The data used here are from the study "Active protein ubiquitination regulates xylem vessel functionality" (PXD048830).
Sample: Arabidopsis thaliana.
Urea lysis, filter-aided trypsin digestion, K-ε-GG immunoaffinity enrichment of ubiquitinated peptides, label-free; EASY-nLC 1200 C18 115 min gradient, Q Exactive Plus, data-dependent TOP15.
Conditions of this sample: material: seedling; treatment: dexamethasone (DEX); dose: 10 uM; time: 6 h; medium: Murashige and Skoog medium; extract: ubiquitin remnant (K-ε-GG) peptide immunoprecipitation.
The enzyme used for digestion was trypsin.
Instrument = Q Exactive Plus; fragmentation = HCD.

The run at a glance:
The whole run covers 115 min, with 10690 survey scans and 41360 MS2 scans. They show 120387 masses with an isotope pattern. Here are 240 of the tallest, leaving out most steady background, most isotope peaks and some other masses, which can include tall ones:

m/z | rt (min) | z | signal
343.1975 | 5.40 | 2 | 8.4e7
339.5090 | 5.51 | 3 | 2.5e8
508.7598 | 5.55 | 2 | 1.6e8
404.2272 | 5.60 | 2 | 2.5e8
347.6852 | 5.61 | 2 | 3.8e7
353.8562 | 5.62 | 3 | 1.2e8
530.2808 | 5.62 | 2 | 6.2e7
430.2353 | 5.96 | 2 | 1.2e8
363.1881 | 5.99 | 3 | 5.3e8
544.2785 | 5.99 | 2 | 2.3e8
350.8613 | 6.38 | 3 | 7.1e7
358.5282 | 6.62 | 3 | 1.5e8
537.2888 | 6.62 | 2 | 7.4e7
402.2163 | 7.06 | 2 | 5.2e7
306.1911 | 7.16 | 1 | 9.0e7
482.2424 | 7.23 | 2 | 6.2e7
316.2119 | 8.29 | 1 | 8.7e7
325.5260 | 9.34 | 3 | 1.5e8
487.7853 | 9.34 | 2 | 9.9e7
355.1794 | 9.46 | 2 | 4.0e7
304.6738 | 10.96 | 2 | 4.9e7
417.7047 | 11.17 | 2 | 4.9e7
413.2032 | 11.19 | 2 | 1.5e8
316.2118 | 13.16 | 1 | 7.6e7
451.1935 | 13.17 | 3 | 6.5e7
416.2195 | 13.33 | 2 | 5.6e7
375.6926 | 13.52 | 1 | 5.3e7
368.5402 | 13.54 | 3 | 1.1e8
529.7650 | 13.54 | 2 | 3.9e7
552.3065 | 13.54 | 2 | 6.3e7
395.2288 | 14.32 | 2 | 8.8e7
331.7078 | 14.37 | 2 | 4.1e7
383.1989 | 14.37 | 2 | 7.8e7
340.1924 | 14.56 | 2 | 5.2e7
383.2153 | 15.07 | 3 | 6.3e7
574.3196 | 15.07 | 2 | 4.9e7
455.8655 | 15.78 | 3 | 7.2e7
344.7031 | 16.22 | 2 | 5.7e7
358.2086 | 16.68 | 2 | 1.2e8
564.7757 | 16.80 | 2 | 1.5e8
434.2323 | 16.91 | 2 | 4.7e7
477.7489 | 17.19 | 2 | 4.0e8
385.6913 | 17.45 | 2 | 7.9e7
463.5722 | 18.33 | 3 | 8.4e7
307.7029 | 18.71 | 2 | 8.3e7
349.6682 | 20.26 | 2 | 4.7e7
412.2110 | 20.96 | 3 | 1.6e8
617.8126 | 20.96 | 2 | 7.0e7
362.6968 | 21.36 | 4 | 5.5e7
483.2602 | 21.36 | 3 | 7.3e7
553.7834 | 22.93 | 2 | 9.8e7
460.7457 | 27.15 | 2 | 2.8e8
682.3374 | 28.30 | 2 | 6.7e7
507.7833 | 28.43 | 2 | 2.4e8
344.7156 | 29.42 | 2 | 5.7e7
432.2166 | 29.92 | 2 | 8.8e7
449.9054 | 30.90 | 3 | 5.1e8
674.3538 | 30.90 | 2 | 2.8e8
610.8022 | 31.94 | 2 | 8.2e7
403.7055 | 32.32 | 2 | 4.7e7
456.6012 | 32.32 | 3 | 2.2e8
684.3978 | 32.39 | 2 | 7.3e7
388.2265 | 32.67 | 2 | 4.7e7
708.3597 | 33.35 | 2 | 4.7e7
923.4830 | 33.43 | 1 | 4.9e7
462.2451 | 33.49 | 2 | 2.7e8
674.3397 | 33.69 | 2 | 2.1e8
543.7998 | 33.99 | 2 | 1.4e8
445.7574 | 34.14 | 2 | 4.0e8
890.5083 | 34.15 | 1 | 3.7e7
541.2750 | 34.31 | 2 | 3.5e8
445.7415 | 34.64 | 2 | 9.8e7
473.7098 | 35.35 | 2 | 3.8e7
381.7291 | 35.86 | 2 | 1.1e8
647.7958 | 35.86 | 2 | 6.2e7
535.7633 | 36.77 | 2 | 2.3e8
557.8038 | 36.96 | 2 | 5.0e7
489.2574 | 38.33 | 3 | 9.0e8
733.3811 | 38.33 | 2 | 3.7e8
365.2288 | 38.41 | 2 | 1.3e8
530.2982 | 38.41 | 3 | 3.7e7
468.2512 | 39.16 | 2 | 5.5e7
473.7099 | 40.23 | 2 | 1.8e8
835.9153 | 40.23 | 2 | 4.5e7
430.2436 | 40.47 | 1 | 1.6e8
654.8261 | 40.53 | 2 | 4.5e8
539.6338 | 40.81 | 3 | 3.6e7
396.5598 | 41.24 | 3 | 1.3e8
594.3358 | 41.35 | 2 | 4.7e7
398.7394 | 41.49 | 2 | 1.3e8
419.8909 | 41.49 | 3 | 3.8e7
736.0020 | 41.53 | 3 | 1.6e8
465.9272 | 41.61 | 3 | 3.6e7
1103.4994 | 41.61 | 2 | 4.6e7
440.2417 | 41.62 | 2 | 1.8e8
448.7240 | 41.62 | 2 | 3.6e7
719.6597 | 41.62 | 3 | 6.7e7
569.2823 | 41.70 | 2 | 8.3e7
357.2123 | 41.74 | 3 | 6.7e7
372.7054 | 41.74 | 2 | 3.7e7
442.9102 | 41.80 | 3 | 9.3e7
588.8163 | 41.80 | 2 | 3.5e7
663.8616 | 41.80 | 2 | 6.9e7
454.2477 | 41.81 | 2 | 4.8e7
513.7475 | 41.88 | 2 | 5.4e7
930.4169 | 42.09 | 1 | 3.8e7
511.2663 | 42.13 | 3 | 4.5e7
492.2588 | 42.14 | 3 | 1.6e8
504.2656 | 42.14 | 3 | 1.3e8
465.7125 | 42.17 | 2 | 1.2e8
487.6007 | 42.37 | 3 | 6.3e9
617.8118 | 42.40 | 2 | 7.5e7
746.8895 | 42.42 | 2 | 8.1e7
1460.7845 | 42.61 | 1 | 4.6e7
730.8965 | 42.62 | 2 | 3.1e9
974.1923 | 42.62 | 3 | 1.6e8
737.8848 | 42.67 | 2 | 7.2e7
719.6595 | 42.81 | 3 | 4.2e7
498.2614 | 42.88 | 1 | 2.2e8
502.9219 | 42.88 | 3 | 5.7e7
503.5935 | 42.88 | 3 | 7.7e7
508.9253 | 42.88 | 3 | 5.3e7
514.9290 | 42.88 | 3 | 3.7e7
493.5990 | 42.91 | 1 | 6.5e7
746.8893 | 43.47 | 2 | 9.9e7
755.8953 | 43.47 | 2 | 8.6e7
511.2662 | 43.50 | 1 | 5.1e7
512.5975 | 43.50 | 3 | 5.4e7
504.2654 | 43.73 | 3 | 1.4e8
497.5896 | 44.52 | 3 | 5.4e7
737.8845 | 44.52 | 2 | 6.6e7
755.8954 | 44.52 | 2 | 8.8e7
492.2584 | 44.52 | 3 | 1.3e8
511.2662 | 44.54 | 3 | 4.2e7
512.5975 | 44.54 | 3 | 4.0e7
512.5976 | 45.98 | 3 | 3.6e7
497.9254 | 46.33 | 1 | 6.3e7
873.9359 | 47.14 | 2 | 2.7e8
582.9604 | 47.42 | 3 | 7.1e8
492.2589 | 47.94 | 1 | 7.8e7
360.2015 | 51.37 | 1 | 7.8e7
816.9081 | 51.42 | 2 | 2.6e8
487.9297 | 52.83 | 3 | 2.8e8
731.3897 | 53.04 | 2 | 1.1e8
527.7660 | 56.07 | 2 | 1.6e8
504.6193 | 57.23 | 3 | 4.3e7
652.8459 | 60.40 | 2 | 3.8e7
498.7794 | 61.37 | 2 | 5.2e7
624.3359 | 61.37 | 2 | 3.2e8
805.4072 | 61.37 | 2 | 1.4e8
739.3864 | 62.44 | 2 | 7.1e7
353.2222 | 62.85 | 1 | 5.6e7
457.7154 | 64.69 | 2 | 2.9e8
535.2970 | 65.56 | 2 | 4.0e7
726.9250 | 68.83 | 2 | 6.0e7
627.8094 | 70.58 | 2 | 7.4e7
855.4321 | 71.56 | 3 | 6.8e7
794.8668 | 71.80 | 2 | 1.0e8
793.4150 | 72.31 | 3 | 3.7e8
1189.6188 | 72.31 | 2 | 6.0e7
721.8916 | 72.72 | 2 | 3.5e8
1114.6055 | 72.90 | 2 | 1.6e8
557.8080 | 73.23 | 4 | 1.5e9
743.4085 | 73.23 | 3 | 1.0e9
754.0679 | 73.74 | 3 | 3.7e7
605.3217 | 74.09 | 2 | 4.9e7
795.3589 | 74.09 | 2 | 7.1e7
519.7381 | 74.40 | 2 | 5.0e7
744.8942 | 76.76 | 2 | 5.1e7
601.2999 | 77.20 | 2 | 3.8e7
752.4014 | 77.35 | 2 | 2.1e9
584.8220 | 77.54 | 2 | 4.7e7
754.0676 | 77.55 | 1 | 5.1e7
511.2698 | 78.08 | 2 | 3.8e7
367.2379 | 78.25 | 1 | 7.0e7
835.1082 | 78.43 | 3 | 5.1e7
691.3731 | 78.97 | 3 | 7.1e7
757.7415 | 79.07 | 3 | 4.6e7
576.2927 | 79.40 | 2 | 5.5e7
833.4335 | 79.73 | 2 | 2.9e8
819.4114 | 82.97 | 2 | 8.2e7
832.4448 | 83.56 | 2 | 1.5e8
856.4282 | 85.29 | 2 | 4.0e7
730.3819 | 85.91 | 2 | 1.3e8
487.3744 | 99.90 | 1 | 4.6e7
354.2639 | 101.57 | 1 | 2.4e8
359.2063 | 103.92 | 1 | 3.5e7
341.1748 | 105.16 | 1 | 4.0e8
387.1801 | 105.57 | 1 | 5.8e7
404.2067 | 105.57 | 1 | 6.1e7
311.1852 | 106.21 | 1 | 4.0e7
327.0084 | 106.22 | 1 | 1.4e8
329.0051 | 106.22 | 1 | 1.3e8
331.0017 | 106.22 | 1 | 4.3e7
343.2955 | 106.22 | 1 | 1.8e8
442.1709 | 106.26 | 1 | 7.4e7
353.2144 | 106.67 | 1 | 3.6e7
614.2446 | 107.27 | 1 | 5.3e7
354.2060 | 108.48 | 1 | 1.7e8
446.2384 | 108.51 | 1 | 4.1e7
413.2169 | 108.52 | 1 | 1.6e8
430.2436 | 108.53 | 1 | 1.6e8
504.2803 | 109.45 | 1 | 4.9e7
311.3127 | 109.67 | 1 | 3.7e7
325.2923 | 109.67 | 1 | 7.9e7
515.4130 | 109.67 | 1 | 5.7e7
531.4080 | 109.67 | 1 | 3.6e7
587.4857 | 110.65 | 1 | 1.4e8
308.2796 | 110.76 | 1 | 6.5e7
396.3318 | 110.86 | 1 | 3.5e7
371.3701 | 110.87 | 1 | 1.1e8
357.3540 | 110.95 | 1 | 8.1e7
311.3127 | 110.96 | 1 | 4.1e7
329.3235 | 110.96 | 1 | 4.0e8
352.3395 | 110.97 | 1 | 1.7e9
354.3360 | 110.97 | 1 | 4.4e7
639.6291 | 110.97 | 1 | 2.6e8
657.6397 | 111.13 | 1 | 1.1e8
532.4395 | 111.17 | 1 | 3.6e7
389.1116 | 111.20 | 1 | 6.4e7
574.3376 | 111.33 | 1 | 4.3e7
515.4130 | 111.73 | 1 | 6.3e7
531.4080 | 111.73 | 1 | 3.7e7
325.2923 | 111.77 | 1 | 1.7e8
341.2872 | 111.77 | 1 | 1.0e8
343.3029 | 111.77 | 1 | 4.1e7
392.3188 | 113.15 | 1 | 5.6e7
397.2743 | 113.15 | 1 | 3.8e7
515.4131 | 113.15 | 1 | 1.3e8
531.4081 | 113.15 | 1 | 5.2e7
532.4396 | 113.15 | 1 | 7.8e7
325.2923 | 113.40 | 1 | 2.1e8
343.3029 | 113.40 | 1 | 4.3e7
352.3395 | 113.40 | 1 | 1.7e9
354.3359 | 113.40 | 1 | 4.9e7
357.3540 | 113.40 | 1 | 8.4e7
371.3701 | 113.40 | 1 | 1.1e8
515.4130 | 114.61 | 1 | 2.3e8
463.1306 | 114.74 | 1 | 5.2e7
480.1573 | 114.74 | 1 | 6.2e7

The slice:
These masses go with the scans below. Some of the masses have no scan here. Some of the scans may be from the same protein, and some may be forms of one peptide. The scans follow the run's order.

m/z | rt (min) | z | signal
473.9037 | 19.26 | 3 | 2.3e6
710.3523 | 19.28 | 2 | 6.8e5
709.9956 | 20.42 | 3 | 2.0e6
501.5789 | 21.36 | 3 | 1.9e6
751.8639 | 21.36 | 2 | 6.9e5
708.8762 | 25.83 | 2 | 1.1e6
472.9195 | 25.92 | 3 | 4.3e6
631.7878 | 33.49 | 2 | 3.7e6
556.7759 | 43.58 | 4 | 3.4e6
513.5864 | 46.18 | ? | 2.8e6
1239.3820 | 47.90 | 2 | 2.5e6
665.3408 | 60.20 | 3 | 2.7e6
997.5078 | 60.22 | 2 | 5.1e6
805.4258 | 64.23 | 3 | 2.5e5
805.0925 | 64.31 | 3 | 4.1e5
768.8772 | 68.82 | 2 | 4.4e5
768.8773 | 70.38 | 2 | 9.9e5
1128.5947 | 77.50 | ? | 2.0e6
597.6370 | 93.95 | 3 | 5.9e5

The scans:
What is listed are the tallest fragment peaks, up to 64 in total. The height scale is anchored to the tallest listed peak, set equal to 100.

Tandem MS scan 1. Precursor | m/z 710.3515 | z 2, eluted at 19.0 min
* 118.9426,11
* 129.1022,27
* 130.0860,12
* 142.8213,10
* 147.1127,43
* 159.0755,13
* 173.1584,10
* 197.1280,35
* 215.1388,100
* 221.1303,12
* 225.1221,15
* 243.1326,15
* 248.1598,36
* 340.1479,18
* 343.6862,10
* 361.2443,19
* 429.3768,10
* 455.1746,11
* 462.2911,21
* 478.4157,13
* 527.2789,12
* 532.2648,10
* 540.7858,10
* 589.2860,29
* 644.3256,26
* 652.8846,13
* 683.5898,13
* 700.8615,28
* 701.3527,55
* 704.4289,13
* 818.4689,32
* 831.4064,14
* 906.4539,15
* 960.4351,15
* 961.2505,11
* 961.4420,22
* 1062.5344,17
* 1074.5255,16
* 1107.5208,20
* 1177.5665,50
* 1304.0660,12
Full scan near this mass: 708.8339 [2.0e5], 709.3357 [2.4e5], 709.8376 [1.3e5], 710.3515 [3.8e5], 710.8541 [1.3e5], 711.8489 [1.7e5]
Fragment annotation: {"y1+ +K": 147.11, "y2+ +T": 248.16, "y3+ +L": 361.24, "y4+ +T": 462.29, "y5+ +K(+114.04)": 704.43, "y6+ +N": 818.47, "y8+ +DE": 1062.53, "y9+ +D": 1177.57, "y9++": 589.29, "b2+ +EI": 243.13, "y1-H2O+": 129.10, "y1-NH3+": 130.09, "b2-H2O+": 225.12, "b3-H2O+": 340.15, "b4-H2O+": 455.17, "a2+": 215.14, "parent-H2O++": 701.35}
Candidate: EIDDENK(+114.04)TLTK
Confidence: secure
Alternatives: none in contention

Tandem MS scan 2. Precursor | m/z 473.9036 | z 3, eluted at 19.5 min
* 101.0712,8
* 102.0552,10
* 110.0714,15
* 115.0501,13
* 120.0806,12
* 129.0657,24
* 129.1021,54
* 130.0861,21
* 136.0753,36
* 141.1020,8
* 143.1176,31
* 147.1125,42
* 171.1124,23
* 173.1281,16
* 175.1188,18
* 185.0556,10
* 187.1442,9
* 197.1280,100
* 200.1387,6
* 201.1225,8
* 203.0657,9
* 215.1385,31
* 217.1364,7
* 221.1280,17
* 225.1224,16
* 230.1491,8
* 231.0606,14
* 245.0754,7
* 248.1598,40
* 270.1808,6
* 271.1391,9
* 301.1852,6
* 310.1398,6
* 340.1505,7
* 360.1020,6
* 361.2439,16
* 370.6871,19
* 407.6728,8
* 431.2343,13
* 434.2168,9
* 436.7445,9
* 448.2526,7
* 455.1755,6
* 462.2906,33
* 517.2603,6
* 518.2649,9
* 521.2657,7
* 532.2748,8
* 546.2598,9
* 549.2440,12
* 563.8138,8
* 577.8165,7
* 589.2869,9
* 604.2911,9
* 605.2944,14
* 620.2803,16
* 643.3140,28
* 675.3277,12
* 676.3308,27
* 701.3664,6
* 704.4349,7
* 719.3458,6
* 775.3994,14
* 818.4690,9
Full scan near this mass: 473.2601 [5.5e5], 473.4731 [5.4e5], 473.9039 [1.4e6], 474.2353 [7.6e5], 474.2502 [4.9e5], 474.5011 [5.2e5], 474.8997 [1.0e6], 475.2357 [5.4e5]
The same neutral mass as scan 1, at another charge and at about the same time. Shared peaks include scan 1's y1+, y2+, y3+, y4+, y5+, y6+ and y9++.
Fragment annotation: {"y1+ +K": 147.11, "y2+ +T": 248.16, "y3+ +L": 361.24, "y4+ +T": 462.29, "y5+ +K(+114.04)": 704.43, "y6+ +N": 818.47, "y9++ +DDE": 589.29, "y1-H2O+": 129.10, "y1-NH3+": 130.09, "y2-H2O+": 230.15, "b2-H2O+": 225.12, "b3-H2O+": 340.15, "b4-H2O+": 455.18, "a1+": 102.06, "a2+": 215.14, "internal-DDE": 360.10}
Candidate: EIDDENK(+114.04)TLTK
Confidence: secure
Alternatives: none in contention

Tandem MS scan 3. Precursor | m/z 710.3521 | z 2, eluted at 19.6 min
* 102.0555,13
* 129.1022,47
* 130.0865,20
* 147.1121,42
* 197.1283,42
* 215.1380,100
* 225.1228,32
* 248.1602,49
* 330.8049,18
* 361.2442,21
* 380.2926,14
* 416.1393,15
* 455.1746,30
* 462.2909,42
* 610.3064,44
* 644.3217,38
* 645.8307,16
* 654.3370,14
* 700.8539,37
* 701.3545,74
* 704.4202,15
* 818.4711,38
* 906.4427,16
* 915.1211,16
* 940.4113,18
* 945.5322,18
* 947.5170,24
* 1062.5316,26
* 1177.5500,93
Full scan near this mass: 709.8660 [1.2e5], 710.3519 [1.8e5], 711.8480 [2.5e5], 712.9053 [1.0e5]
The same neutral mass as scan 2, at another charge and at about the same time. Shared peaks include scan 2's y1+, y2+, y3+, y4+, y5+ and y6+.
Fragment annotation: {"y1+ +K": 147.11, "y2+ +T": 248.16, "y3+ +L": 361.24, "y4+ +T": 462.29, "y5+ +K(+114.04)": 704.42, "y6+ +N": 818.47, "y7+ +E": 947.52, "y8+ +D": 1062.53, "y9+ +D": 1177.55, "y10++ +I": 645.83, "y1-H2O+": 129.10, "y1-NH3+": 130.09, "b2-H2O+": 225.12, "b4-H2O+": 455.17, "b7-H2O+": 940.41, "a1+": 102.06, "a2+": 215.14, "parent-H2O++": 701.35}
Candidate: EIDDENK(+114.04)TLTK
Confidence: secure
Alternatives: none in contention

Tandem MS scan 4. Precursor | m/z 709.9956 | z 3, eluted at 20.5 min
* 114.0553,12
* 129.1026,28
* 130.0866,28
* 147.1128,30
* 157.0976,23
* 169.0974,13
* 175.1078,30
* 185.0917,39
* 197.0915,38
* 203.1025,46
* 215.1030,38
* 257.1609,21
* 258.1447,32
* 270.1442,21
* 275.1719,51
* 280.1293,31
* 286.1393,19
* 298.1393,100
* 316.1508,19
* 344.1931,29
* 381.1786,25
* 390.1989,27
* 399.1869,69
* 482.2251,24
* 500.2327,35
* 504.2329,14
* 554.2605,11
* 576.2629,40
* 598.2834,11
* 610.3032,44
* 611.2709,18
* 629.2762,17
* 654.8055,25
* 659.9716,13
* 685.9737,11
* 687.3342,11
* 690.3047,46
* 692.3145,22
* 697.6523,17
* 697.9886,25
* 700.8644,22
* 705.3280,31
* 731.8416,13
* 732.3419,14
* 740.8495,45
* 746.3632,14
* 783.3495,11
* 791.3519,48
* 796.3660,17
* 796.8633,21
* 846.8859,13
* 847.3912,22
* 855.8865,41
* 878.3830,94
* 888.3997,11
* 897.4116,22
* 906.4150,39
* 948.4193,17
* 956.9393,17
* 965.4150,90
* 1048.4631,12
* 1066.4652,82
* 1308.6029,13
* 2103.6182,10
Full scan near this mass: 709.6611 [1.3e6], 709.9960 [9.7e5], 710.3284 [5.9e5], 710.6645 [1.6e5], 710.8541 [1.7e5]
Fragment annotation: no ion series assigned
Candidate: unassigned

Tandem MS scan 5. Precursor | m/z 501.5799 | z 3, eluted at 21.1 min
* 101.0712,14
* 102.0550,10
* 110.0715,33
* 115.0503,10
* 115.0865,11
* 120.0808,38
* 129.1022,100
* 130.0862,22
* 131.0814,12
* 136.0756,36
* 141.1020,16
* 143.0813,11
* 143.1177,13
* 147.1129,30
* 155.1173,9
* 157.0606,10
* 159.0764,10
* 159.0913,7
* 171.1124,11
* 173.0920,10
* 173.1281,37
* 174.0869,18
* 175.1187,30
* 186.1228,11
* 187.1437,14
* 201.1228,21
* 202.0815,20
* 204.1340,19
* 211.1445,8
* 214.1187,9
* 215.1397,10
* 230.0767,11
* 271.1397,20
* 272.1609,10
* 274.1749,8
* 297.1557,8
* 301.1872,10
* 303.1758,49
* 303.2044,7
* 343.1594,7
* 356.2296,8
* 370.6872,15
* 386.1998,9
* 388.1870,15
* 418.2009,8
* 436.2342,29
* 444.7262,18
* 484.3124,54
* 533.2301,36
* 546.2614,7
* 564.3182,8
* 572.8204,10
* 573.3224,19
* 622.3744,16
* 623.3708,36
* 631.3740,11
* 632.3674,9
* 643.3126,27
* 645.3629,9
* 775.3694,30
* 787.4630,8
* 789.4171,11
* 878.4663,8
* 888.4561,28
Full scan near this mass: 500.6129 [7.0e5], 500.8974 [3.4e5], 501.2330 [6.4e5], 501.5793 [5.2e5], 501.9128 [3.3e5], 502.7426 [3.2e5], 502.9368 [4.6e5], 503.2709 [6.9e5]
Fragment annotation: {"y1+ +R": 175.12, "y2+ +Q": 303.18, "y3+ +D": 418.20, "y4+ +D": 533.23, "y5+ +K(+114.04)": 775.37, "y5++": 388.19, "y6+ +L": 888.46, "y6++": 444.73, "b2+ +NS": 202.08, "a2+": 174.09, "internal-DGG": 230.08, "internal-DGGI": 343.16, "imm Q": 101.07}
Candidate: NSADGGILK(+114.04)DDQR
Confidence: secure
Alternatives: none in contention

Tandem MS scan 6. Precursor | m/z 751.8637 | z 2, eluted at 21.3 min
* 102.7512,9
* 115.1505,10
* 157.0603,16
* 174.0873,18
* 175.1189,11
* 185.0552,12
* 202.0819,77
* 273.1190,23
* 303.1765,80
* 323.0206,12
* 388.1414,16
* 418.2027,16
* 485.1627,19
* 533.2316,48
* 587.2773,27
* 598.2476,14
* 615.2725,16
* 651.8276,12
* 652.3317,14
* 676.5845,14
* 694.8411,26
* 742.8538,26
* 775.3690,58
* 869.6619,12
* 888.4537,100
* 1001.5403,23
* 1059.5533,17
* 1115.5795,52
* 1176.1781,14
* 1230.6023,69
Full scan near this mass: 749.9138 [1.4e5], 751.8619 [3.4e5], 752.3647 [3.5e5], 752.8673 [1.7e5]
The same neutral mass as scan 5, in a different charge state and at about the same time. Recurring here: that scan's b2+, y1+, y2+, y3+, y4+, y5+ and y6+.
Fragment annotation: {"y1+ +R": 175.12, "y2+ +Q": 303.18, "y3+ +D": 418.20, "y4+ +D": 533.23, "y5+ +K(+114.04)": 775.37, "y6+ +L": 888.45, "y7+ +I": 1001.54, "y9+ +GG": 1115.58, "y10+ +D": 1230.60, "y12++ +SA": 694.84, "b2+ +NS": 202.08, "b3+ +A": 273.12, "b4+ +D": 388.14, "b7+ +GGI": 615.27, "b2-NH3+": 185.06, "b6-NH3+": 485.16, "b7-NH3+": 598.25, "a2+": 174.09, "a7+": 587.28, "parent-H2O++": 742.85}
Candidate: NSADGGILK(+114.04)DDQR
Confidence: secure
Alternatives: none in contention

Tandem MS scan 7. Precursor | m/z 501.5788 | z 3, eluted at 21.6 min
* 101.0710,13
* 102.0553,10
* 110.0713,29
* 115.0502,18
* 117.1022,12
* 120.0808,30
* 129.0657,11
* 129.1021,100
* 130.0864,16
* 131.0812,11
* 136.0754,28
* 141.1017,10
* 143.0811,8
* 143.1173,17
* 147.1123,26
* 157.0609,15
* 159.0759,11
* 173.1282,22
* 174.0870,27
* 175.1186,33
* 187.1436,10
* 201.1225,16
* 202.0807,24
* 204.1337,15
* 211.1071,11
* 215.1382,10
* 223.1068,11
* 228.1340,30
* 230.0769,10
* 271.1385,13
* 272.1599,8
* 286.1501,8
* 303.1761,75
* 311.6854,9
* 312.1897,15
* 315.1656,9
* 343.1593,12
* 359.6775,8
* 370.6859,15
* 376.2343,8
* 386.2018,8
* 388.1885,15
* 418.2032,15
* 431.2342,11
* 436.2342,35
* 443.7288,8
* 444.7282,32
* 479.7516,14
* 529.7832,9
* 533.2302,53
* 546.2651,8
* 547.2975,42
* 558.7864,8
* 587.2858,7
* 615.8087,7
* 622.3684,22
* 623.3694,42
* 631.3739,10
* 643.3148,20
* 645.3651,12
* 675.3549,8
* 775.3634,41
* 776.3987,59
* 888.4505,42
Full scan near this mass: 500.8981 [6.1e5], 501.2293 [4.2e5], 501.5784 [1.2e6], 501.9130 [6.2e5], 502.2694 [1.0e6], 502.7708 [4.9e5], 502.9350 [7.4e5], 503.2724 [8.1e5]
The same neutral mass as scan 6, at another charge and at about the same time. Shared peaks include scan 6's b2+, y1+, y2+, y3+, y4+, y5+ and y6+.
Fragment annotation: {"y1+ +R": 175.12, "y2+ +Q": 303.18, "y3+ +D": 418.20, "y4+ +D": 533.23, "y5+ +K(+114.04)": 775.36, "y5++": 388.19, "y6+ +L": 888.45, "y6++": 444.73, "y8++ +GI": 529.78, "y10++ +DG": 615.81, "b2+ +NS": 202.08, "y2-NH3+": 286.15, "a2+": 174.09, "internal-GGI": 228.13, "internal-DGG": 230.08, "internal-DGGI": 343.16, "imm Q": 101.07}
Candidate: NSADGGILK(+114.04)DDQR
Confidence: secure
Alternatives: none in contention

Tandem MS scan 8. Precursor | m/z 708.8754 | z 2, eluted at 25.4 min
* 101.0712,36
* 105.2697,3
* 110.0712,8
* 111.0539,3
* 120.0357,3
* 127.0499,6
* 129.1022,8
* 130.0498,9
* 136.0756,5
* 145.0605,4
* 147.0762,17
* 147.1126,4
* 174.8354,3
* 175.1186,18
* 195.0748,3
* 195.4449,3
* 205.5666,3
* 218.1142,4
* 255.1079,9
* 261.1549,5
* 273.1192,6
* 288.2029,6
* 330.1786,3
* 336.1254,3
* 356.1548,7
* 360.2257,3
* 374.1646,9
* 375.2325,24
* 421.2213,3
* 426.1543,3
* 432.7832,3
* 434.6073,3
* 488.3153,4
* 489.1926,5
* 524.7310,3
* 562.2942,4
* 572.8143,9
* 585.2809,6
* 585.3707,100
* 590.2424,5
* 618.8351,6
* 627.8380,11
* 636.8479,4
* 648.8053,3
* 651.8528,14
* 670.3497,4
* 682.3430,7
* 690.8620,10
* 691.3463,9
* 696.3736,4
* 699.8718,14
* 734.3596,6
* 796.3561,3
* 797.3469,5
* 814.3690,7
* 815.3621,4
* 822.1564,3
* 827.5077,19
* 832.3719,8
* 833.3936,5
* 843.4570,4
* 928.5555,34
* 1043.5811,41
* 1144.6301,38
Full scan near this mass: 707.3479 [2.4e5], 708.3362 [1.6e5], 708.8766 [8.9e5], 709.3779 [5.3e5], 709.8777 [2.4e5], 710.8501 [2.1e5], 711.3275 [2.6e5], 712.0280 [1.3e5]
Fragment annotation: {"y1+ +R": 175.12, "y2+ +L": 288.20, "y3+ +S": 375.23, "y4+ +I": 488.32, "y5+ +P": 585.37, "y6+ +K(+114.04)": 827.51, "y7+ +T": 928.56, "y8+ +D": 1043.58, "y9+ +T": 1144.63, "y9++": 572.81, "y10++ +Q": 636.85, "b2+ +GS": 145.06, "b3+ +Q": 273.12, "b4+ +T": 374.16, "b5+ +D": 489.19, "b6+ +T": 590.24, "b7+ +K(+114.04)": 832.37, "y10-H2O++": 627.84, "b2-H2O+": 127.05, "b3-H2O+": 255.11, "b4-H2O+": 356.15, "b7-H2O+": 814.37, "parent-H2O++": 699.87, "imm Q": 101.07}
Candidate: GSQTDTK(+114.04)PISLR
Confidence: secure
Alternatives: none in contention

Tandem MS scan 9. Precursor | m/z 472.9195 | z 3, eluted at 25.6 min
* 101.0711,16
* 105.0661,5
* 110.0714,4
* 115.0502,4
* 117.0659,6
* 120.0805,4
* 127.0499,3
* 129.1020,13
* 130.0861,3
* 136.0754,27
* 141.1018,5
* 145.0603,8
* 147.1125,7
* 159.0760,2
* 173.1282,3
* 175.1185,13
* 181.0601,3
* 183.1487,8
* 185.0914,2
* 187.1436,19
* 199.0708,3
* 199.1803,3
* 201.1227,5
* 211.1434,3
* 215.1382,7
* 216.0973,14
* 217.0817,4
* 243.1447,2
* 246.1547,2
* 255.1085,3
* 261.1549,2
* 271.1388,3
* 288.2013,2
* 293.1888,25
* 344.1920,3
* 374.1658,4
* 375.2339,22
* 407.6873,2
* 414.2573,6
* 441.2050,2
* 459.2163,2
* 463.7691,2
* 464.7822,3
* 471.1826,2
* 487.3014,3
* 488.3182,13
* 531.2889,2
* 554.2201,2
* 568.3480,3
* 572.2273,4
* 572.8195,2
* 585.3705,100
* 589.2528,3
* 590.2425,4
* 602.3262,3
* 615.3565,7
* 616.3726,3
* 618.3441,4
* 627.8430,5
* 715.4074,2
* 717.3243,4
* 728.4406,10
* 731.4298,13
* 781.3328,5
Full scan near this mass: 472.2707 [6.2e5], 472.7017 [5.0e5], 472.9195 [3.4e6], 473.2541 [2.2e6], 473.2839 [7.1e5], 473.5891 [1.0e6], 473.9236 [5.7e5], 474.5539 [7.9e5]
The same neutral mass as scan 8, at another charge and at about the same time. Shared peaks include that scan's b4+, b6+, y1+, y2+, y3+, y4+, y5+ and y9++.
Fragment annotation: {"y1+ +R": 175.12, "y2+ +L": 288.20, "y3+ +S": 375.23, "y4+ +I": 488.32, "y5+ +P": 585.37, "y5++": 293.19, "y6++ +K(+114.04)": 414.26, "y7++ +T": 464.78, "y9++ +TD": 572.82, "b2+ +GS": 145.06, "b4+ +QT": 374.17, "b6+ +DT": 590.24, "y5-NH3+": 568.35, "y10-H2O++": 627.84, "b2-H2O+": 127.05, "b3-H2O+": 255.11, "b5-H2O+": 471.18, "b6-H2O+": 572.23, "b7-H2O++": 407.69, "a2+": 117.07, "internal-IS-CO": 173.13, "internal-PI-CO": 183.15, "internal-TD-H2O": 199.07, "internal-IS": 201.12, "internal-PI": 211.14, "internal-SQ": 216.10, "internal-TD": 217.08, "internal-TK(+114.04)": 344.19, "internal-DTK(+114.04)-H2O": 441.21, "internal-DTK(+114.04)": 459.22, "imm Q": 101.07}
Candidate: GSQTDTK(+114.04)PISLR
Confidence: secure
Alternatives: none in contention

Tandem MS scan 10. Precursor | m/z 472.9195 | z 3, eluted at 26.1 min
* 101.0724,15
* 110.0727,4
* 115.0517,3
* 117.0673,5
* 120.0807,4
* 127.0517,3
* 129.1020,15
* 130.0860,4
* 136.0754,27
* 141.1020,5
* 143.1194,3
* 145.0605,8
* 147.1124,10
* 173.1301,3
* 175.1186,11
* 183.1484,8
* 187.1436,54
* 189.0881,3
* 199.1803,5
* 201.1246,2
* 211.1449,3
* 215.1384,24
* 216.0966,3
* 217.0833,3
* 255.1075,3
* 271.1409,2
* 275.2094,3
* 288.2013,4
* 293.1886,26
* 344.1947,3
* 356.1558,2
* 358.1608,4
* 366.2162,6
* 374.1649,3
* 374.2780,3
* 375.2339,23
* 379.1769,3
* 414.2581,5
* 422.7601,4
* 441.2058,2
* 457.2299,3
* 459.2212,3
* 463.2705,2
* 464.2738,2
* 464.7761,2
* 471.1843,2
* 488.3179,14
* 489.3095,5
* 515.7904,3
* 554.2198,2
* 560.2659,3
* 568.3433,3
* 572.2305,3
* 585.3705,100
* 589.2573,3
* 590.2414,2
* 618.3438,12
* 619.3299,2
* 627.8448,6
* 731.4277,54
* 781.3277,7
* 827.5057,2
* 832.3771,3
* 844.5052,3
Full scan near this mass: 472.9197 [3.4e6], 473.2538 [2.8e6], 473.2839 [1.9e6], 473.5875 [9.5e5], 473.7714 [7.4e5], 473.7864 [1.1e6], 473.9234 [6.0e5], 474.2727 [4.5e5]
The same precursor as scan 9. Recurring here: scan 9's y1+, y2+, y3+, y4+, y5+, y5++, y6++ and y7++.
Fragment annotation: {"y1+ +R": 175.12, "y2+ +L": 288.20, "y3+ +S": 375.23, "y4+ +I": 488.32, "y5+ +P": 585.37, "y5++": 293.19, "y6+ +K(+114.04)": 827.51, "y6++": 414.26, "y7++ +T": 464.78, "b2+ +GS": 145.06, "b4+ +QT": 374.16, "b6+ +DT": 590.24, "b7+ +K(+114.04)": 832.38, "y5-NH3+": 568.34, "y10-H2O++": 627.84, "b2-H2O+": 127.05, "b3-H2O+": 255.11, "b4-H2O+": 356.16, "b5-H2O+": 471.18, "b6-H2O+": 572.23, "a2+": 117.07, "internal-PI-CO": 183.15, "internal-TD-CO": 189.09, "internal-IS": 201.12, "internal-PI": 211.14, "internal-SQ": 216.10, "internal-TD": 217.08, "internal-TK(+114.04)": 344.19, "internal-DTK(+114.04)-H2O": 441.21, "internal-DTK(+114.04)": 459.22, "internal-TDTK(+114.04)": 560.27}
Candidate: GSQTDTK(+114.04)PISLR
Confidence: secure
Alternatives: none in contention

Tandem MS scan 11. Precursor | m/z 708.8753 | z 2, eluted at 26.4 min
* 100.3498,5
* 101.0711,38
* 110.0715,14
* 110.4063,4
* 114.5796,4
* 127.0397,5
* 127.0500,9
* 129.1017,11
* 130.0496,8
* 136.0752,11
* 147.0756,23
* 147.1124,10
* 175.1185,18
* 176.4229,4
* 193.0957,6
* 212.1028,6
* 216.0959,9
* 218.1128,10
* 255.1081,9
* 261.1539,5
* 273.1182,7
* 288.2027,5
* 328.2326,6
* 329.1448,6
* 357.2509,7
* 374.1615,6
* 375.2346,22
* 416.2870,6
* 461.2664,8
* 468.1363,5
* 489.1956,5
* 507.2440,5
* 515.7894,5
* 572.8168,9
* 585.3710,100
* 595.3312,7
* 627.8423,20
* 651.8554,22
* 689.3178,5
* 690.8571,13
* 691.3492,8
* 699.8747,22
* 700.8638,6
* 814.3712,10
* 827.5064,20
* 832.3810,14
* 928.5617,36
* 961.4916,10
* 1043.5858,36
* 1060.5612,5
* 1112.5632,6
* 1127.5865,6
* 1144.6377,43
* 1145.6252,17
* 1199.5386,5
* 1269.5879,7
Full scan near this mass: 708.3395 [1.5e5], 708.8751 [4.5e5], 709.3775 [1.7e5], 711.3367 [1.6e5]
Same precursor as scan 8. The peaks in common include scan 8's y2+, y3+, y5+, y6+, y7+, y8+, y9+ and y9++.
Fragment annotation: {"y1+ +R": 175.12, "y2+ +L": 288.20, "y3+ +S": 375.23, "y5+ +PI": 585.37, "y6+ +K(+114.04)": 827.51, "y7+ +T": 928.56, "y8+ +D": 1043.59, "y9+ +T": 1144.64, "y9++": 572.82, "b3+ +GSQ": 273.12, "b4+ +T": 374.16, "b5+ +D": 489.20, "b7+ +TK(+114.04)": 832.38, "y9-NH3+": 1127.59, "y10-H2O++": 627.84, "b2-H2O+": 127.05, "b3-H2O+": 255.11, "b7-H2O+": 814.37, "parent-H2O++": 699.87, "internal-SQ": 216.10, "imm Q": 101.07}
Candidate: GSQTDTK(+114.04)PISLR
Confidence: secure
Alternatives: none in contention

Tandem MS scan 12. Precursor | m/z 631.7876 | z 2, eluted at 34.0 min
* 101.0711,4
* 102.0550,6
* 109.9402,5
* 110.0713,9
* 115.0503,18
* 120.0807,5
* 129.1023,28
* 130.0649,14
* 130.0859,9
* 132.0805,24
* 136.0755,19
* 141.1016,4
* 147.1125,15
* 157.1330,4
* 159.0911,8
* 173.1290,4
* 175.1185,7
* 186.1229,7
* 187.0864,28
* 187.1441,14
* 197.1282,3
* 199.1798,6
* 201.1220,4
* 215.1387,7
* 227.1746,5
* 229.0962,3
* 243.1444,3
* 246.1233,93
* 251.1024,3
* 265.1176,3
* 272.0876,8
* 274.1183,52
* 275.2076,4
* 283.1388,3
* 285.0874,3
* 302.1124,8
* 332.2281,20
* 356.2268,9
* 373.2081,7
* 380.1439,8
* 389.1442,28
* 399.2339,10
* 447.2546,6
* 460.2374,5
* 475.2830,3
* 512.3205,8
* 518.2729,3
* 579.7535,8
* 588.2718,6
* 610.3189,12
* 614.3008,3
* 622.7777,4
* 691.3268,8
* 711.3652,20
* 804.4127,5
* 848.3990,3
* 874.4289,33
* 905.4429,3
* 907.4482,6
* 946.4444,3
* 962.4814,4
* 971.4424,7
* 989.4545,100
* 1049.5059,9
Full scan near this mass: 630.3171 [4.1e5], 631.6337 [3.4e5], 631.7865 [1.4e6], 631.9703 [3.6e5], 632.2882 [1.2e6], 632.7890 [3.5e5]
Fragment annotation: {"y1+ +K": 147.11, "y2+ +K": 275.21, "y3+ +G": 332.23, "y4+ +D": 447.25, "y5+ +Y": 610.32, "y6+ +T": 711.37, "y7+ +Y": 874.43, "y8+ +D": 989.45, "y9++ +W": 588.27, "b2+ +SW": 274.12, "b3+ +D": 389.14, "y1-H2O+": 129.10, "y1-NH3+": 130.09, "y8-H2O+": 971.44, "y9-NH3++": 579.75, "a2+": 246.12, "parent-H2O++": 622.78, "internal-GK": 186.12, "internal-YT": 265.12, "internal-WD": 302.11, "internal-DYT": 380.14, "imm Y": 136.08, "imm W": 159.09}
Candidate: SWDYTYDGKK
Confidence: secure
Alternatives: none in contention

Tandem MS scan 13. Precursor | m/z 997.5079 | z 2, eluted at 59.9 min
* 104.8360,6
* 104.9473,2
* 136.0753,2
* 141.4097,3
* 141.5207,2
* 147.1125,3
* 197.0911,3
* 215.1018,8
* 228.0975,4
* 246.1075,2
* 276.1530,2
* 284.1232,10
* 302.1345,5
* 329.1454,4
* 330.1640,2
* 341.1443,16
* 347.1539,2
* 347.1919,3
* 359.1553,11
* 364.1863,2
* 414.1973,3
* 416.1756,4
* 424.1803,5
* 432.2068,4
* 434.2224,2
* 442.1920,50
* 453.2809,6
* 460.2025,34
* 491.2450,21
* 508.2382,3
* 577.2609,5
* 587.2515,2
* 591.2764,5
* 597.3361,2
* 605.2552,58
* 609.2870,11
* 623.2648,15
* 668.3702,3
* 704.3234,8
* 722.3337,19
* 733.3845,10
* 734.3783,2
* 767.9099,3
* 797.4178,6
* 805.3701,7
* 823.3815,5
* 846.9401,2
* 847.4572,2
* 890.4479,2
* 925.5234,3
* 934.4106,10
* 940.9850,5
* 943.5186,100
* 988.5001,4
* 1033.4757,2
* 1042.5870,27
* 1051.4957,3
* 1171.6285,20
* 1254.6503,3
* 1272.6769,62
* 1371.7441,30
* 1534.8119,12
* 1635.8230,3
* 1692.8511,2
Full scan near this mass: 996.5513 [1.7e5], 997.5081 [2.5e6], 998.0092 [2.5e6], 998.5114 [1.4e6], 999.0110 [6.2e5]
Fragment annotation: {"y1+ +K": 147.11, "y2+ +E": 276.15, "y3+ +A": 347.19, "y4+ +S": 434.22, "y5+ +G": 491.25, "y6+ +K(+114.04)": 733.38, "y8+ +PL": 943.52, "y9+ +V": 1042.59, "y10+ +E": 1171.63, "y11+ +T": 1272.68, "y12+ +V": 1371.74, "y13+ +Y": 1534.81, "y13++": 767.91, "y15++ +GT": 846.94, "y17++ +TS": 940.99, "b2+ +(+42.01)-AT": 215.10, "b3+ +S": 302.13, "b4+ +G": 359.16, "b5+ +T": 460.20, "b6+ +Y": 623.26, "b7+ +V": 722.33, "b8+ +T": 823.38, "b10+ +EV": 1051.50, "y3-NH3+": 330.16, "b2-H2O+": 197.09, "b3-H2O+": 284.12, "b4-H2O+": 341.14, "b5-H2O+": 442.19, "b6-H2O+": 605.26, "b7-H2O+": 704.32, "b8-H2O+": 805.37, "b9-H2O+": 934.41, "b10-H2O+": 1033.48, "a5+": 432.21, "parent-H2O++": 988.50, "internal-TSG-H2O": 228.10, "internal-TSG": 246.11, "internal-TSGT": 347.15, "internal-TYV": 364.19, "internal-PLK(+114.04)": 453.28, "internal-PLK(+114.04)GS": 597.34, "internal-PLK(+114.04)GSA": 668.37, "imm Y": 136.08}
Candidate: (+42.01)-ATSGTYVTEVPLK(+114.04)GSAEK
Confidence: secure
Alternatives: none in contention

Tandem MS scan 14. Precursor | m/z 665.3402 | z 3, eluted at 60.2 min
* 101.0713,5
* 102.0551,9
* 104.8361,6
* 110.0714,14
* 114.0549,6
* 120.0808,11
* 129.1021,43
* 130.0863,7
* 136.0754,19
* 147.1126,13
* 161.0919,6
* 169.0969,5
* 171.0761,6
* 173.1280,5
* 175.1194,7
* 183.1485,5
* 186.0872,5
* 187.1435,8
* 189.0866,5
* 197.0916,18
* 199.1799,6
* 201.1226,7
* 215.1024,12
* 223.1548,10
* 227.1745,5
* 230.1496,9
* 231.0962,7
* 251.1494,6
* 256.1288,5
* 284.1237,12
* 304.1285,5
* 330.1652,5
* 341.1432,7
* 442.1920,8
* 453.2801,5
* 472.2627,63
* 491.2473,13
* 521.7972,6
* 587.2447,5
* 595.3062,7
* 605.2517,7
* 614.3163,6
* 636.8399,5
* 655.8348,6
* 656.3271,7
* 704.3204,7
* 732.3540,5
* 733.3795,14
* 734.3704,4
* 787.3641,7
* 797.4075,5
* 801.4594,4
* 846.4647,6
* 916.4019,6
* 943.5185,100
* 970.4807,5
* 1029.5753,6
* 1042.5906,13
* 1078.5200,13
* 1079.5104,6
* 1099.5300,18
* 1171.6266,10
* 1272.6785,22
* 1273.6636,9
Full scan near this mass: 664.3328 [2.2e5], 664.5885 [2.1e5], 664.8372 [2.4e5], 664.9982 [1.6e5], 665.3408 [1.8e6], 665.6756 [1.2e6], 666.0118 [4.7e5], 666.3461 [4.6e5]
Same neutral mass as scan 13, in a different charge state and at about the same time. Shared peaks include that scan's b2+, y1+, y5+, y6+, y8+, y9+, y10+ and y11+.
Fragment annotation: {"y1+ +K": 147.11, "y5+": 491.25, "y6+ +K(+114.04)": 733.38, "y7+ +L": 846.46, "y8+ +P": 943.52, "y8++": 472.26, "y9+ +V": 1042.59, "y9++": 521.80, "y10+ +E": 1171.63, "y11+ +T": 1272.68, "y11++": 636.84, "b1+ +(+42.01)-A": 114.05, "b2+ +T": 215.10, "y1-H2O+": 129.10, "y1-NH3+": 130.09, "y3-NH3+": 330.17, "b2-H2O+": 197.09, "b3-H2O+": 284.12, "b4-H2O+": 341.14, "b5-H2O+": 442.19, "b6-H2O+": 605.25, "b7-H2O+": 704.32, "internal-TS-CO": 161.09, "internal-TS-H2O": 171.08, "internal-VT-CO": 173.13, "internal-TS": 189.09, "internal-VT": 201.12, "internal-TE": 231.10, "internal-PLK(+114.04)": 453.28, "imm E": 102.06, "imm Y": 136.08}
Candidate: (+42.01)-ATSGTYVTEVPLK(+114.04)GSAEK
Confidence: secure
Alternatives: none in contention

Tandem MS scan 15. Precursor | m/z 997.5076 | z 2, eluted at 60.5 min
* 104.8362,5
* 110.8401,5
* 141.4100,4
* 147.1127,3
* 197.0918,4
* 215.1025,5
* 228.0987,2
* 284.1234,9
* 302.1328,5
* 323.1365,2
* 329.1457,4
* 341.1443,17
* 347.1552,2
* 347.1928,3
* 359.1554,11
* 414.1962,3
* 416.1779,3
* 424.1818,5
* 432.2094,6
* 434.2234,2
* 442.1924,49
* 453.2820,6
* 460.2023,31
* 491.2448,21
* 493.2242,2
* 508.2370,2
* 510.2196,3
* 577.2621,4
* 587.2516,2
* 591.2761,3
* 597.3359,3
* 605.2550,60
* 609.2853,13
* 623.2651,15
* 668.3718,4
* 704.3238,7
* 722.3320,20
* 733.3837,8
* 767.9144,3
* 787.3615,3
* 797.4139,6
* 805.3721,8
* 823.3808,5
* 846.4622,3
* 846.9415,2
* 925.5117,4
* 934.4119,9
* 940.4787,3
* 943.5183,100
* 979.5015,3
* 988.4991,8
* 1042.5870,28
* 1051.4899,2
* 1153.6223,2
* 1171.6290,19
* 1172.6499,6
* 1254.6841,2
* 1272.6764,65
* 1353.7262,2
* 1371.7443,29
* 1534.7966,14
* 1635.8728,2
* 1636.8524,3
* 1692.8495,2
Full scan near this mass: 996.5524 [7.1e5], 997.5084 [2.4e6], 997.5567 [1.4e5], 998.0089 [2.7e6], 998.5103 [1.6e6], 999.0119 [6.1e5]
Same precursor as scan 13. Shared peaks include that scan's y8+, y9+, y10+, y11+, y12+, y13+, y13++ and y15++.
Fragment annotation: {"y1+ +K": 147.11, "y3+ +AE": 347.19, "y4+ +S": 434.22, "y5+ +G": 491.24, "y6+ +K(+114.04)": 733.38, "y7+ +L": 846.46, "y8+ +P": 943.52, "y9+ +V": 1042.59, "y10+ +E": 1171.63, "y11+ +T": 1272.68, "y12+ +V": 1371.74, "y13+ +Y": 1534.80, "y13++": 767.91, "y15++ +GT": 846.94, "b2+ +(+42.01)-AT": 215.10, "b3+ +S": 302.13, "b4+ +G": 359.16, "b5+ +T": 460.20, "b6+ +Y": 623.27, "b7+ +V": 722.33, "b8+ +T": 823.38, "b10+ +EV": 1051.49, "y8-H2O+": 925.51, "y10-H2O+": 1153.62, "y12-H2O+": 1353.73, "b2-H2O+": 197.09, "b3-H2O+": 284.12, "b4-H2O+": 341.14, "b5-H2O+": 442.19, "b6-H2O+": 605.26, "b7-H2O+": 704.32, "b8-H2O+": 805.37, "b9-H2O+": 934.41, "a5+": 432.21, "parent-H2O++": 988.50, "internal-TSGT": 347.16, "internal-PLK(+114.04)": 453.28, "internal-YVTE": 493.22, "internal-PLK(+114.04)GS": 597.34, "internal-PLK(+114.04)GSA": 668.37}
Candidate: (+42.01)-ATSGTYVTEVPLK(+114.04)GSAEK
Confidence: secure
Alternatives: none in contention

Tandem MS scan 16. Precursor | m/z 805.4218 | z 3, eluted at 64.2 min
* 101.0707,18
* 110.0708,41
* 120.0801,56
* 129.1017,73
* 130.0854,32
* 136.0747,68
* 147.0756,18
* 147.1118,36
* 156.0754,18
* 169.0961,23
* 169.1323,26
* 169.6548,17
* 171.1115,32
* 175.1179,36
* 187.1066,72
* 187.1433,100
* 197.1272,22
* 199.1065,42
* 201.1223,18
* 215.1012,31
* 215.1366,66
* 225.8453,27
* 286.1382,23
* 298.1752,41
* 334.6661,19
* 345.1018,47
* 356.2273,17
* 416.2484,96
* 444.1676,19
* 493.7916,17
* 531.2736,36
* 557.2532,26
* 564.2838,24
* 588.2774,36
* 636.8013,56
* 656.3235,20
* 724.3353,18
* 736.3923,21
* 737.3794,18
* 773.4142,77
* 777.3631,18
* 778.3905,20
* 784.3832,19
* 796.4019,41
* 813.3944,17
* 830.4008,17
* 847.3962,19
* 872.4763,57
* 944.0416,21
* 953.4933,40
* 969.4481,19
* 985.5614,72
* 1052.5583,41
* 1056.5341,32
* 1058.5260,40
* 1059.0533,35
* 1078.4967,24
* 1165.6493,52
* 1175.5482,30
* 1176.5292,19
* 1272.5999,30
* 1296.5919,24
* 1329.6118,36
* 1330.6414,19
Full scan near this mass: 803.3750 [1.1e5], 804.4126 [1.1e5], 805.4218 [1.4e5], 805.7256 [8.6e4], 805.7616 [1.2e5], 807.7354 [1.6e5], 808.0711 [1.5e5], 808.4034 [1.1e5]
Fragment annotation: {"y1+ +K": 147.11, "y4+ +PTA": 416.25, "y5+ +D": 531.27, "y6+ +K(+114.04)": 773.41, "y7+ +V": 872.48, "y8+ +L": 985.56, "b2+ +TP": 199.11, "b3+ +V": 298.18, "b10+": 1056.53, "b13+ +ASD": 1329.61, "y1-H2O+": 129.10, "y1-NH3+": 130.09, "y2-NH3+": 201.12, "a2+": 171.11, "imm Y": 136.07}
Candidate: TPVPVTNSPYASDVLVK(+114.04)DPTAK as its M+1 isotope
Confidence: probable
Alternatives: none in contention

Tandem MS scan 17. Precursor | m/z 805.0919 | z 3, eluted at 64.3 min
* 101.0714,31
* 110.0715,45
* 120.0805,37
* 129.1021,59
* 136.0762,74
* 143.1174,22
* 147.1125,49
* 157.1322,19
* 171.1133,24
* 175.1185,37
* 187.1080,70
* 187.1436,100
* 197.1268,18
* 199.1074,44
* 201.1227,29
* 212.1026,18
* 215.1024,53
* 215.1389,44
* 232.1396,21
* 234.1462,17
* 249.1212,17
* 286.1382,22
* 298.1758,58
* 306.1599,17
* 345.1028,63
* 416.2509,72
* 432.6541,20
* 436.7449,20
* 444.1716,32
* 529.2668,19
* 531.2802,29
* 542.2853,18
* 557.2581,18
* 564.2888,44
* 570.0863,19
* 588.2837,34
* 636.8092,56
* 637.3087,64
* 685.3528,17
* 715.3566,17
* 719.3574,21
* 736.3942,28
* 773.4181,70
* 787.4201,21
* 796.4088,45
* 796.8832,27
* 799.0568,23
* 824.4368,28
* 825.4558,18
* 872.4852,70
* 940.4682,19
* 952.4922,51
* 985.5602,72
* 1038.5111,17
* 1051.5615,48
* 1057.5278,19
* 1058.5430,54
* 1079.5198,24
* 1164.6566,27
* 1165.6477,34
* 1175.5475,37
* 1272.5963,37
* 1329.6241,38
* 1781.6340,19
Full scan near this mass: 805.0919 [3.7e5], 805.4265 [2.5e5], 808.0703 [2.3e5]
Fragment annotation: {"y1+ +K": 147.11, "y4+ +PTA": 416.25, "y5+ +D": 531.28, "y6+ +K(+114.04)": 773.42, "y7+ +V": 872.49, "y7++": 436.74, "y8+ +L": 985.56, "y19++": 1058.54, "b2+ +TP": 199.11, "b3+ +V": 298.18, "b8+": 796.41, "b13+": 1329.62, "y1-H2O+": 129.10, "y2-NH3+": 201.12, "b10-H2O+": 1038.51, "a2+": 171.11, "imm Y": 136.08}
Candidate: TPVPVTNSPYASDVLVK(+114.04)DPTAK
Confidence: probable
Alternatives: none in contention

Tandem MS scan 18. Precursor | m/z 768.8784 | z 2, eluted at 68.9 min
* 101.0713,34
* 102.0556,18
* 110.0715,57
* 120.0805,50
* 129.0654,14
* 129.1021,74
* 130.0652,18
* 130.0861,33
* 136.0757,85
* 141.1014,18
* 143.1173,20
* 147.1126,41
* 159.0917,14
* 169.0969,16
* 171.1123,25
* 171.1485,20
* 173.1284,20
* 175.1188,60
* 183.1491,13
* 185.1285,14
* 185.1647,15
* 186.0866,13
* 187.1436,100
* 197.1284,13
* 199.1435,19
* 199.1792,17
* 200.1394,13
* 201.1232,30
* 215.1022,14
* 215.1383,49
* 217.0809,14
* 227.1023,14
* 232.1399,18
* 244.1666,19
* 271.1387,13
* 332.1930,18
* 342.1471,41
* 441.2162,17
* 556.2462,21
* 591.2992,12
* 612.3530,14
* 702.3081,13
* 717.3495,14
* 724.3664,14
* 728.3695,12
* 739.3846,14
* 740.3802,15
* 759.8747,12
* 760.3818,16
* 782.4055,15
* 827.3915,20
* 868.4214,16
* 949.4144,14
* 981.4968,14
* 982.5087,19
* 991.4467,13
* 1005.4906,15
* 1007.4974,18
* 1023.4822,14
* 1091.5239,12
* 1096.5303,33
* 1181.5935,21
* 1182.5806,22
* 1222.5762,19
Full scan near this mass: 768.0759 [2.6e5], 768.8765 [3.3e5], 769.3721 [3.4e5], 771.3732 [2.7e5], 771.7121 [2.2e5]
Fragment annotation: {"y2+ +K(+114.04)A": 332.19, "y6+": 739.38, "y7+ +E": 868.42, "y8+ +I": 981.50, "y9+ +D": 1096.53, "b3+ +(-17.03)-QMV": 342.15, "b4+ +V": 441.22, "b5+ +D": 556.25, "b10+": 1091.52, "b12++ +NK(+114.04)": 724.37, "parent-H2O++": 759.87, "imm Q": 101.07, "imm E": 102.06, "imm H": 110.07, "parent-H2O++ M+1": 760.38}
Candidate: (-17.03)-QMVVDIEGHVNK(+114.04)A
Confidence: secure
Alternatives: none in contention

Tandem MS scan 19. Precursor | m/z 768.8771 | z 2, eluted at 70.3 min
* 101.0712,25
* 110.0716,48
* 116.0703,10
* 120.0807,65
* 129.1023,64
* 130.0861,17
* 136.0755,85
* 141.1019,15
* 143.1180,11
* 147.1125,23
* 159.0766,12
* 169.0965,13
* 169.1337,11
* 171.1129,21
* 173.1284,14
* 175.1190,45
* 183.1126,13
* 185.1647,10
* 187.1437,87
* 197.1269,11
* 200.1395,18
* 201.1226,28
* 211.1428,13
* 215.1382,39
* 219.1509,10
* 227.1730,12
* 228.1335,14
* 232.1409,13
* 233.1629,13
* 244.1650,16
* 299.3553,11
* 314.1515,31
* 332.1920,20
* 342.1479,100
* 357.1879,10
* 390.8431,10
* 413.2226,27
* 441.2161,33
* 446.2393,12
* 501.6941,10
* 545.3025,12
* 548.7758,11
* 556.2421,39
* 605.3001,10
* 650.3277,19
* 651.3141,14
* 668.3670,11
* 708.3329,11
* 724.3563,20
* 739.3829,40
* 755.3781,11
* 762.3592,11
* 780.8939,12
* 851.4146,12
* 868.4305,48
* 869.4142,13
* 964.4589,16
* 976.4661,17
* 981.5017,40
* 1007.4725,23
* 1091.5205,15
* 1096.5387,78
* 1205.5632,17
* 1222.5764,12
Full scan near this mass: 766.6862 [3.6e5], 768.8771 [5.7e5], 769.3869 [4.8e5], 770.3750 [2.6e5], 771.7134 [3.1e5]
Same precursor as scan 18. The peaks in common include scan 18's b5+, b10+, b12++, y2+, y6+, y7+, y8+ and y9+.
Fragment annotation: {"y2+ +K(+114.04)A": 332.19, "y3+ +N": 446.24, "y4+ +V": 545.30, "y6+ +GH": 739.38, "y7+ +E": 868.43, "y8+ +I": 981.50, "y9+ +D": 1096.54, "y9++": 548.78, "b3+ +(-17.03)-QMV": 342.15, "b4+ +V": 441.22, "b5+ +D": 556.24, "b10+": 1091.52, "b11+ +N": 1205.56, "b12++ +K(+114.04)": 724.36, "b6-H2O+": 651.31, "a3+": 314.15, "a4+": 413.22, "imm Q": 101.07, "imm H": 110.07}
Candidate: (-17.03)-QMVVDIEGHVNK(+114.04)A
Confidence: secure
Alternatives: none in contention

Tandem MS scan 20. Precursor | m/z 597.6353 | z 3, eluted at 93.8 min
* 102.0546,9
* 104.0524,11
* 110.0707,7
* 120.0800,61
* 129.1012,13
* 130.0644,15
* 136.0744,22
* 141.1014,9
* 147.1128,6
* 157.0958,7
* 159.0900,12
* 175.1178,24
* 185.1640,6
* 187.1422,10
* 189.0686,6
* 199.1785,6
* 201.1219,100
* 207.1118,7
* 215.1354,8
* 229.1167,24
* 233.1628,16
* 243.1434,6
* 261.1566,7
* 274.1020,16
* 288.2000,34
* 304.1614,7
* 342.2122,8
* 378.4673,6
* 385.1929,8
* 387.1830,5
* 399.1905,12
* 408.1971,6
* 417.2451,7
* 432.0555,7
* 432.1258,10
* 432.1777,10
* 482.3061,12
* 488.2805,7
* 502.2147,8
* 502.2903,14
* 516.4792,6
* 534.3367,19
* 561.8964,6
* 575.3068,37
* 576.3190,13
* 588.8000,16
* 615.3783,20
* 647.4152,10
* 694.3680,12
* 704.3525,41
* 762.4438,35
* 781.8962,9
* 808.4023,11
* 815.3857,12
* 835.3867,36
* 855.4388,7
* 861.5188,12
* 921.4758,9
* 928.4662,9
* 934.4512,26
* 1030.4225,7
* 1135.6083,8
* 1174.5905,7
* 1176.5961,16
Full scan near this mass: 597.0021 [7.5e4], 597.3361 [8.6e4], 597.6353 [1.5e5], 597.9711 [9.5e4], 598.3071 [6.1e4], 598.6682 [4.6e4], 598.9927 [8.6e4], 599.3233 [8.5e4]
Fragment annotation: {"y1+ +R": 175.12, "y2+ +E": 304.16, "y3+ +L": 417.25, "y4+ +A": 488.28, "y5+ +S": 575.31, "y6+ +E": 704.35, "y7+ +M": 835.39, "y8+ +V": 934.45, "y9+ +K(+114.04)": 1176.60, "y9++": 588.80, "y13++": 781.90, "b2+ +DL": 229.12, "b5+ +SDA": 502.21, "a2+": 201.12, "internal-SDA": 274.10, "internal-LSDA": 387.18, "imm E": 102.05, "imm M": 104.05}
Candidate: DLSDAIK(+114.04)VMESALER
Confidence: secure
Alternatives: none in contention

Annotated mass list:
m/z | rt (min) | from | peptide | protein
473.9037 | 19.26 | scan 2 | EIDDENK(+114.04)TLTK | AT4G23670 protein (Q9SUR0)
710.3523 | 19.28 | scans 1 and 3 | EIDDENK(+114.04)TLTK | AT4G23670 protein (Q9SUR0)
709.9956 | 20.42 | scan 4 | not assigned | -
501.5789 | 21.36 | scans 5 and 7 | NSADGGILK(+114.04)DDQR | GRDP1
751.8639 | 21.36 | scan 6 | NSADGGILK(+114.04)DDQR | GRDP1
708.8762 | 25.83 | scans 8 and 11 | GSQTDTK(+114.04)PISLR | GRDP1
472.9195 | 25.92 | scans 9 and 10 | GSQTDTK(+114.04)PISLR | GRDP1
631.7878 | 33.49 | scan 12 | SWDYTYDGKK | AT4G23670 protein (Q9SUR0)
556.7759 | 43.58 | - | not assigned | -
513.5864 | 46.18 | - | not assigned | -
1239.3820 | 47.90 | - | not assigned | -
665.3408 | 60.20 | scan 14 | (+42.01)-ATSGTYVTEVPLK(+114.04)GSAEK | AT4G23670 protein (Q9SUR0)
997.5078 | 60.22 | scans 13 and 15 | (+42.01)-ATSGTYVTEVPLK(+114.04)GSAEK | AT4G23670 protein (Q9SUR0)
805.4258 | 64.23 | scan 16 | TPVPVTNSPYASDVLVK(+114.04)DPTAK as its M+1 isotope | GRDP1
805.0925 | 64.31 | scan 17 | TPVPVTNSPYASDVLVK(+114.04)DPTAK | GRDP1
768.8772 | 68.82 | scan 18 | (-17.03)-QMVVDIEGHVNK(+114.04)A | AT4G23670 protein (Q9SUR0)
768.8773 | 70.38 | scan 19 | (-17.03)-QMVVDIEGHVNK(+114.04)A | AT4G23670 protein (Q9SUR0)
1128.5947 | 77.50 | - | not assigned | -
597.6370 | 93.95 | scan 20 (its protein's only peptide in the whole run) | DLSDAIK(+114.04)VMESALER | TRAPPC12 (rests on one peptide)

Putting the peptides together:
- Scans 1, 2, 3, 12, 13, 14, 15, 18 and 19: 4 peptides of AT4G23670 protein (At4g23670, Q9SUR0). These scans cover residues 2-19, 57-66, 74-84 and 139-151 of its 151 residues.
- Scans 5, 6, 7, 8, 9, 10, 11, 16 and 17: 3 peptides of Glycine-rich domain-containing protein 1 (GRDP1, Q9ZQ47). These scans cover residues 295-316, 444-455 and 515-527 of its 819 residues.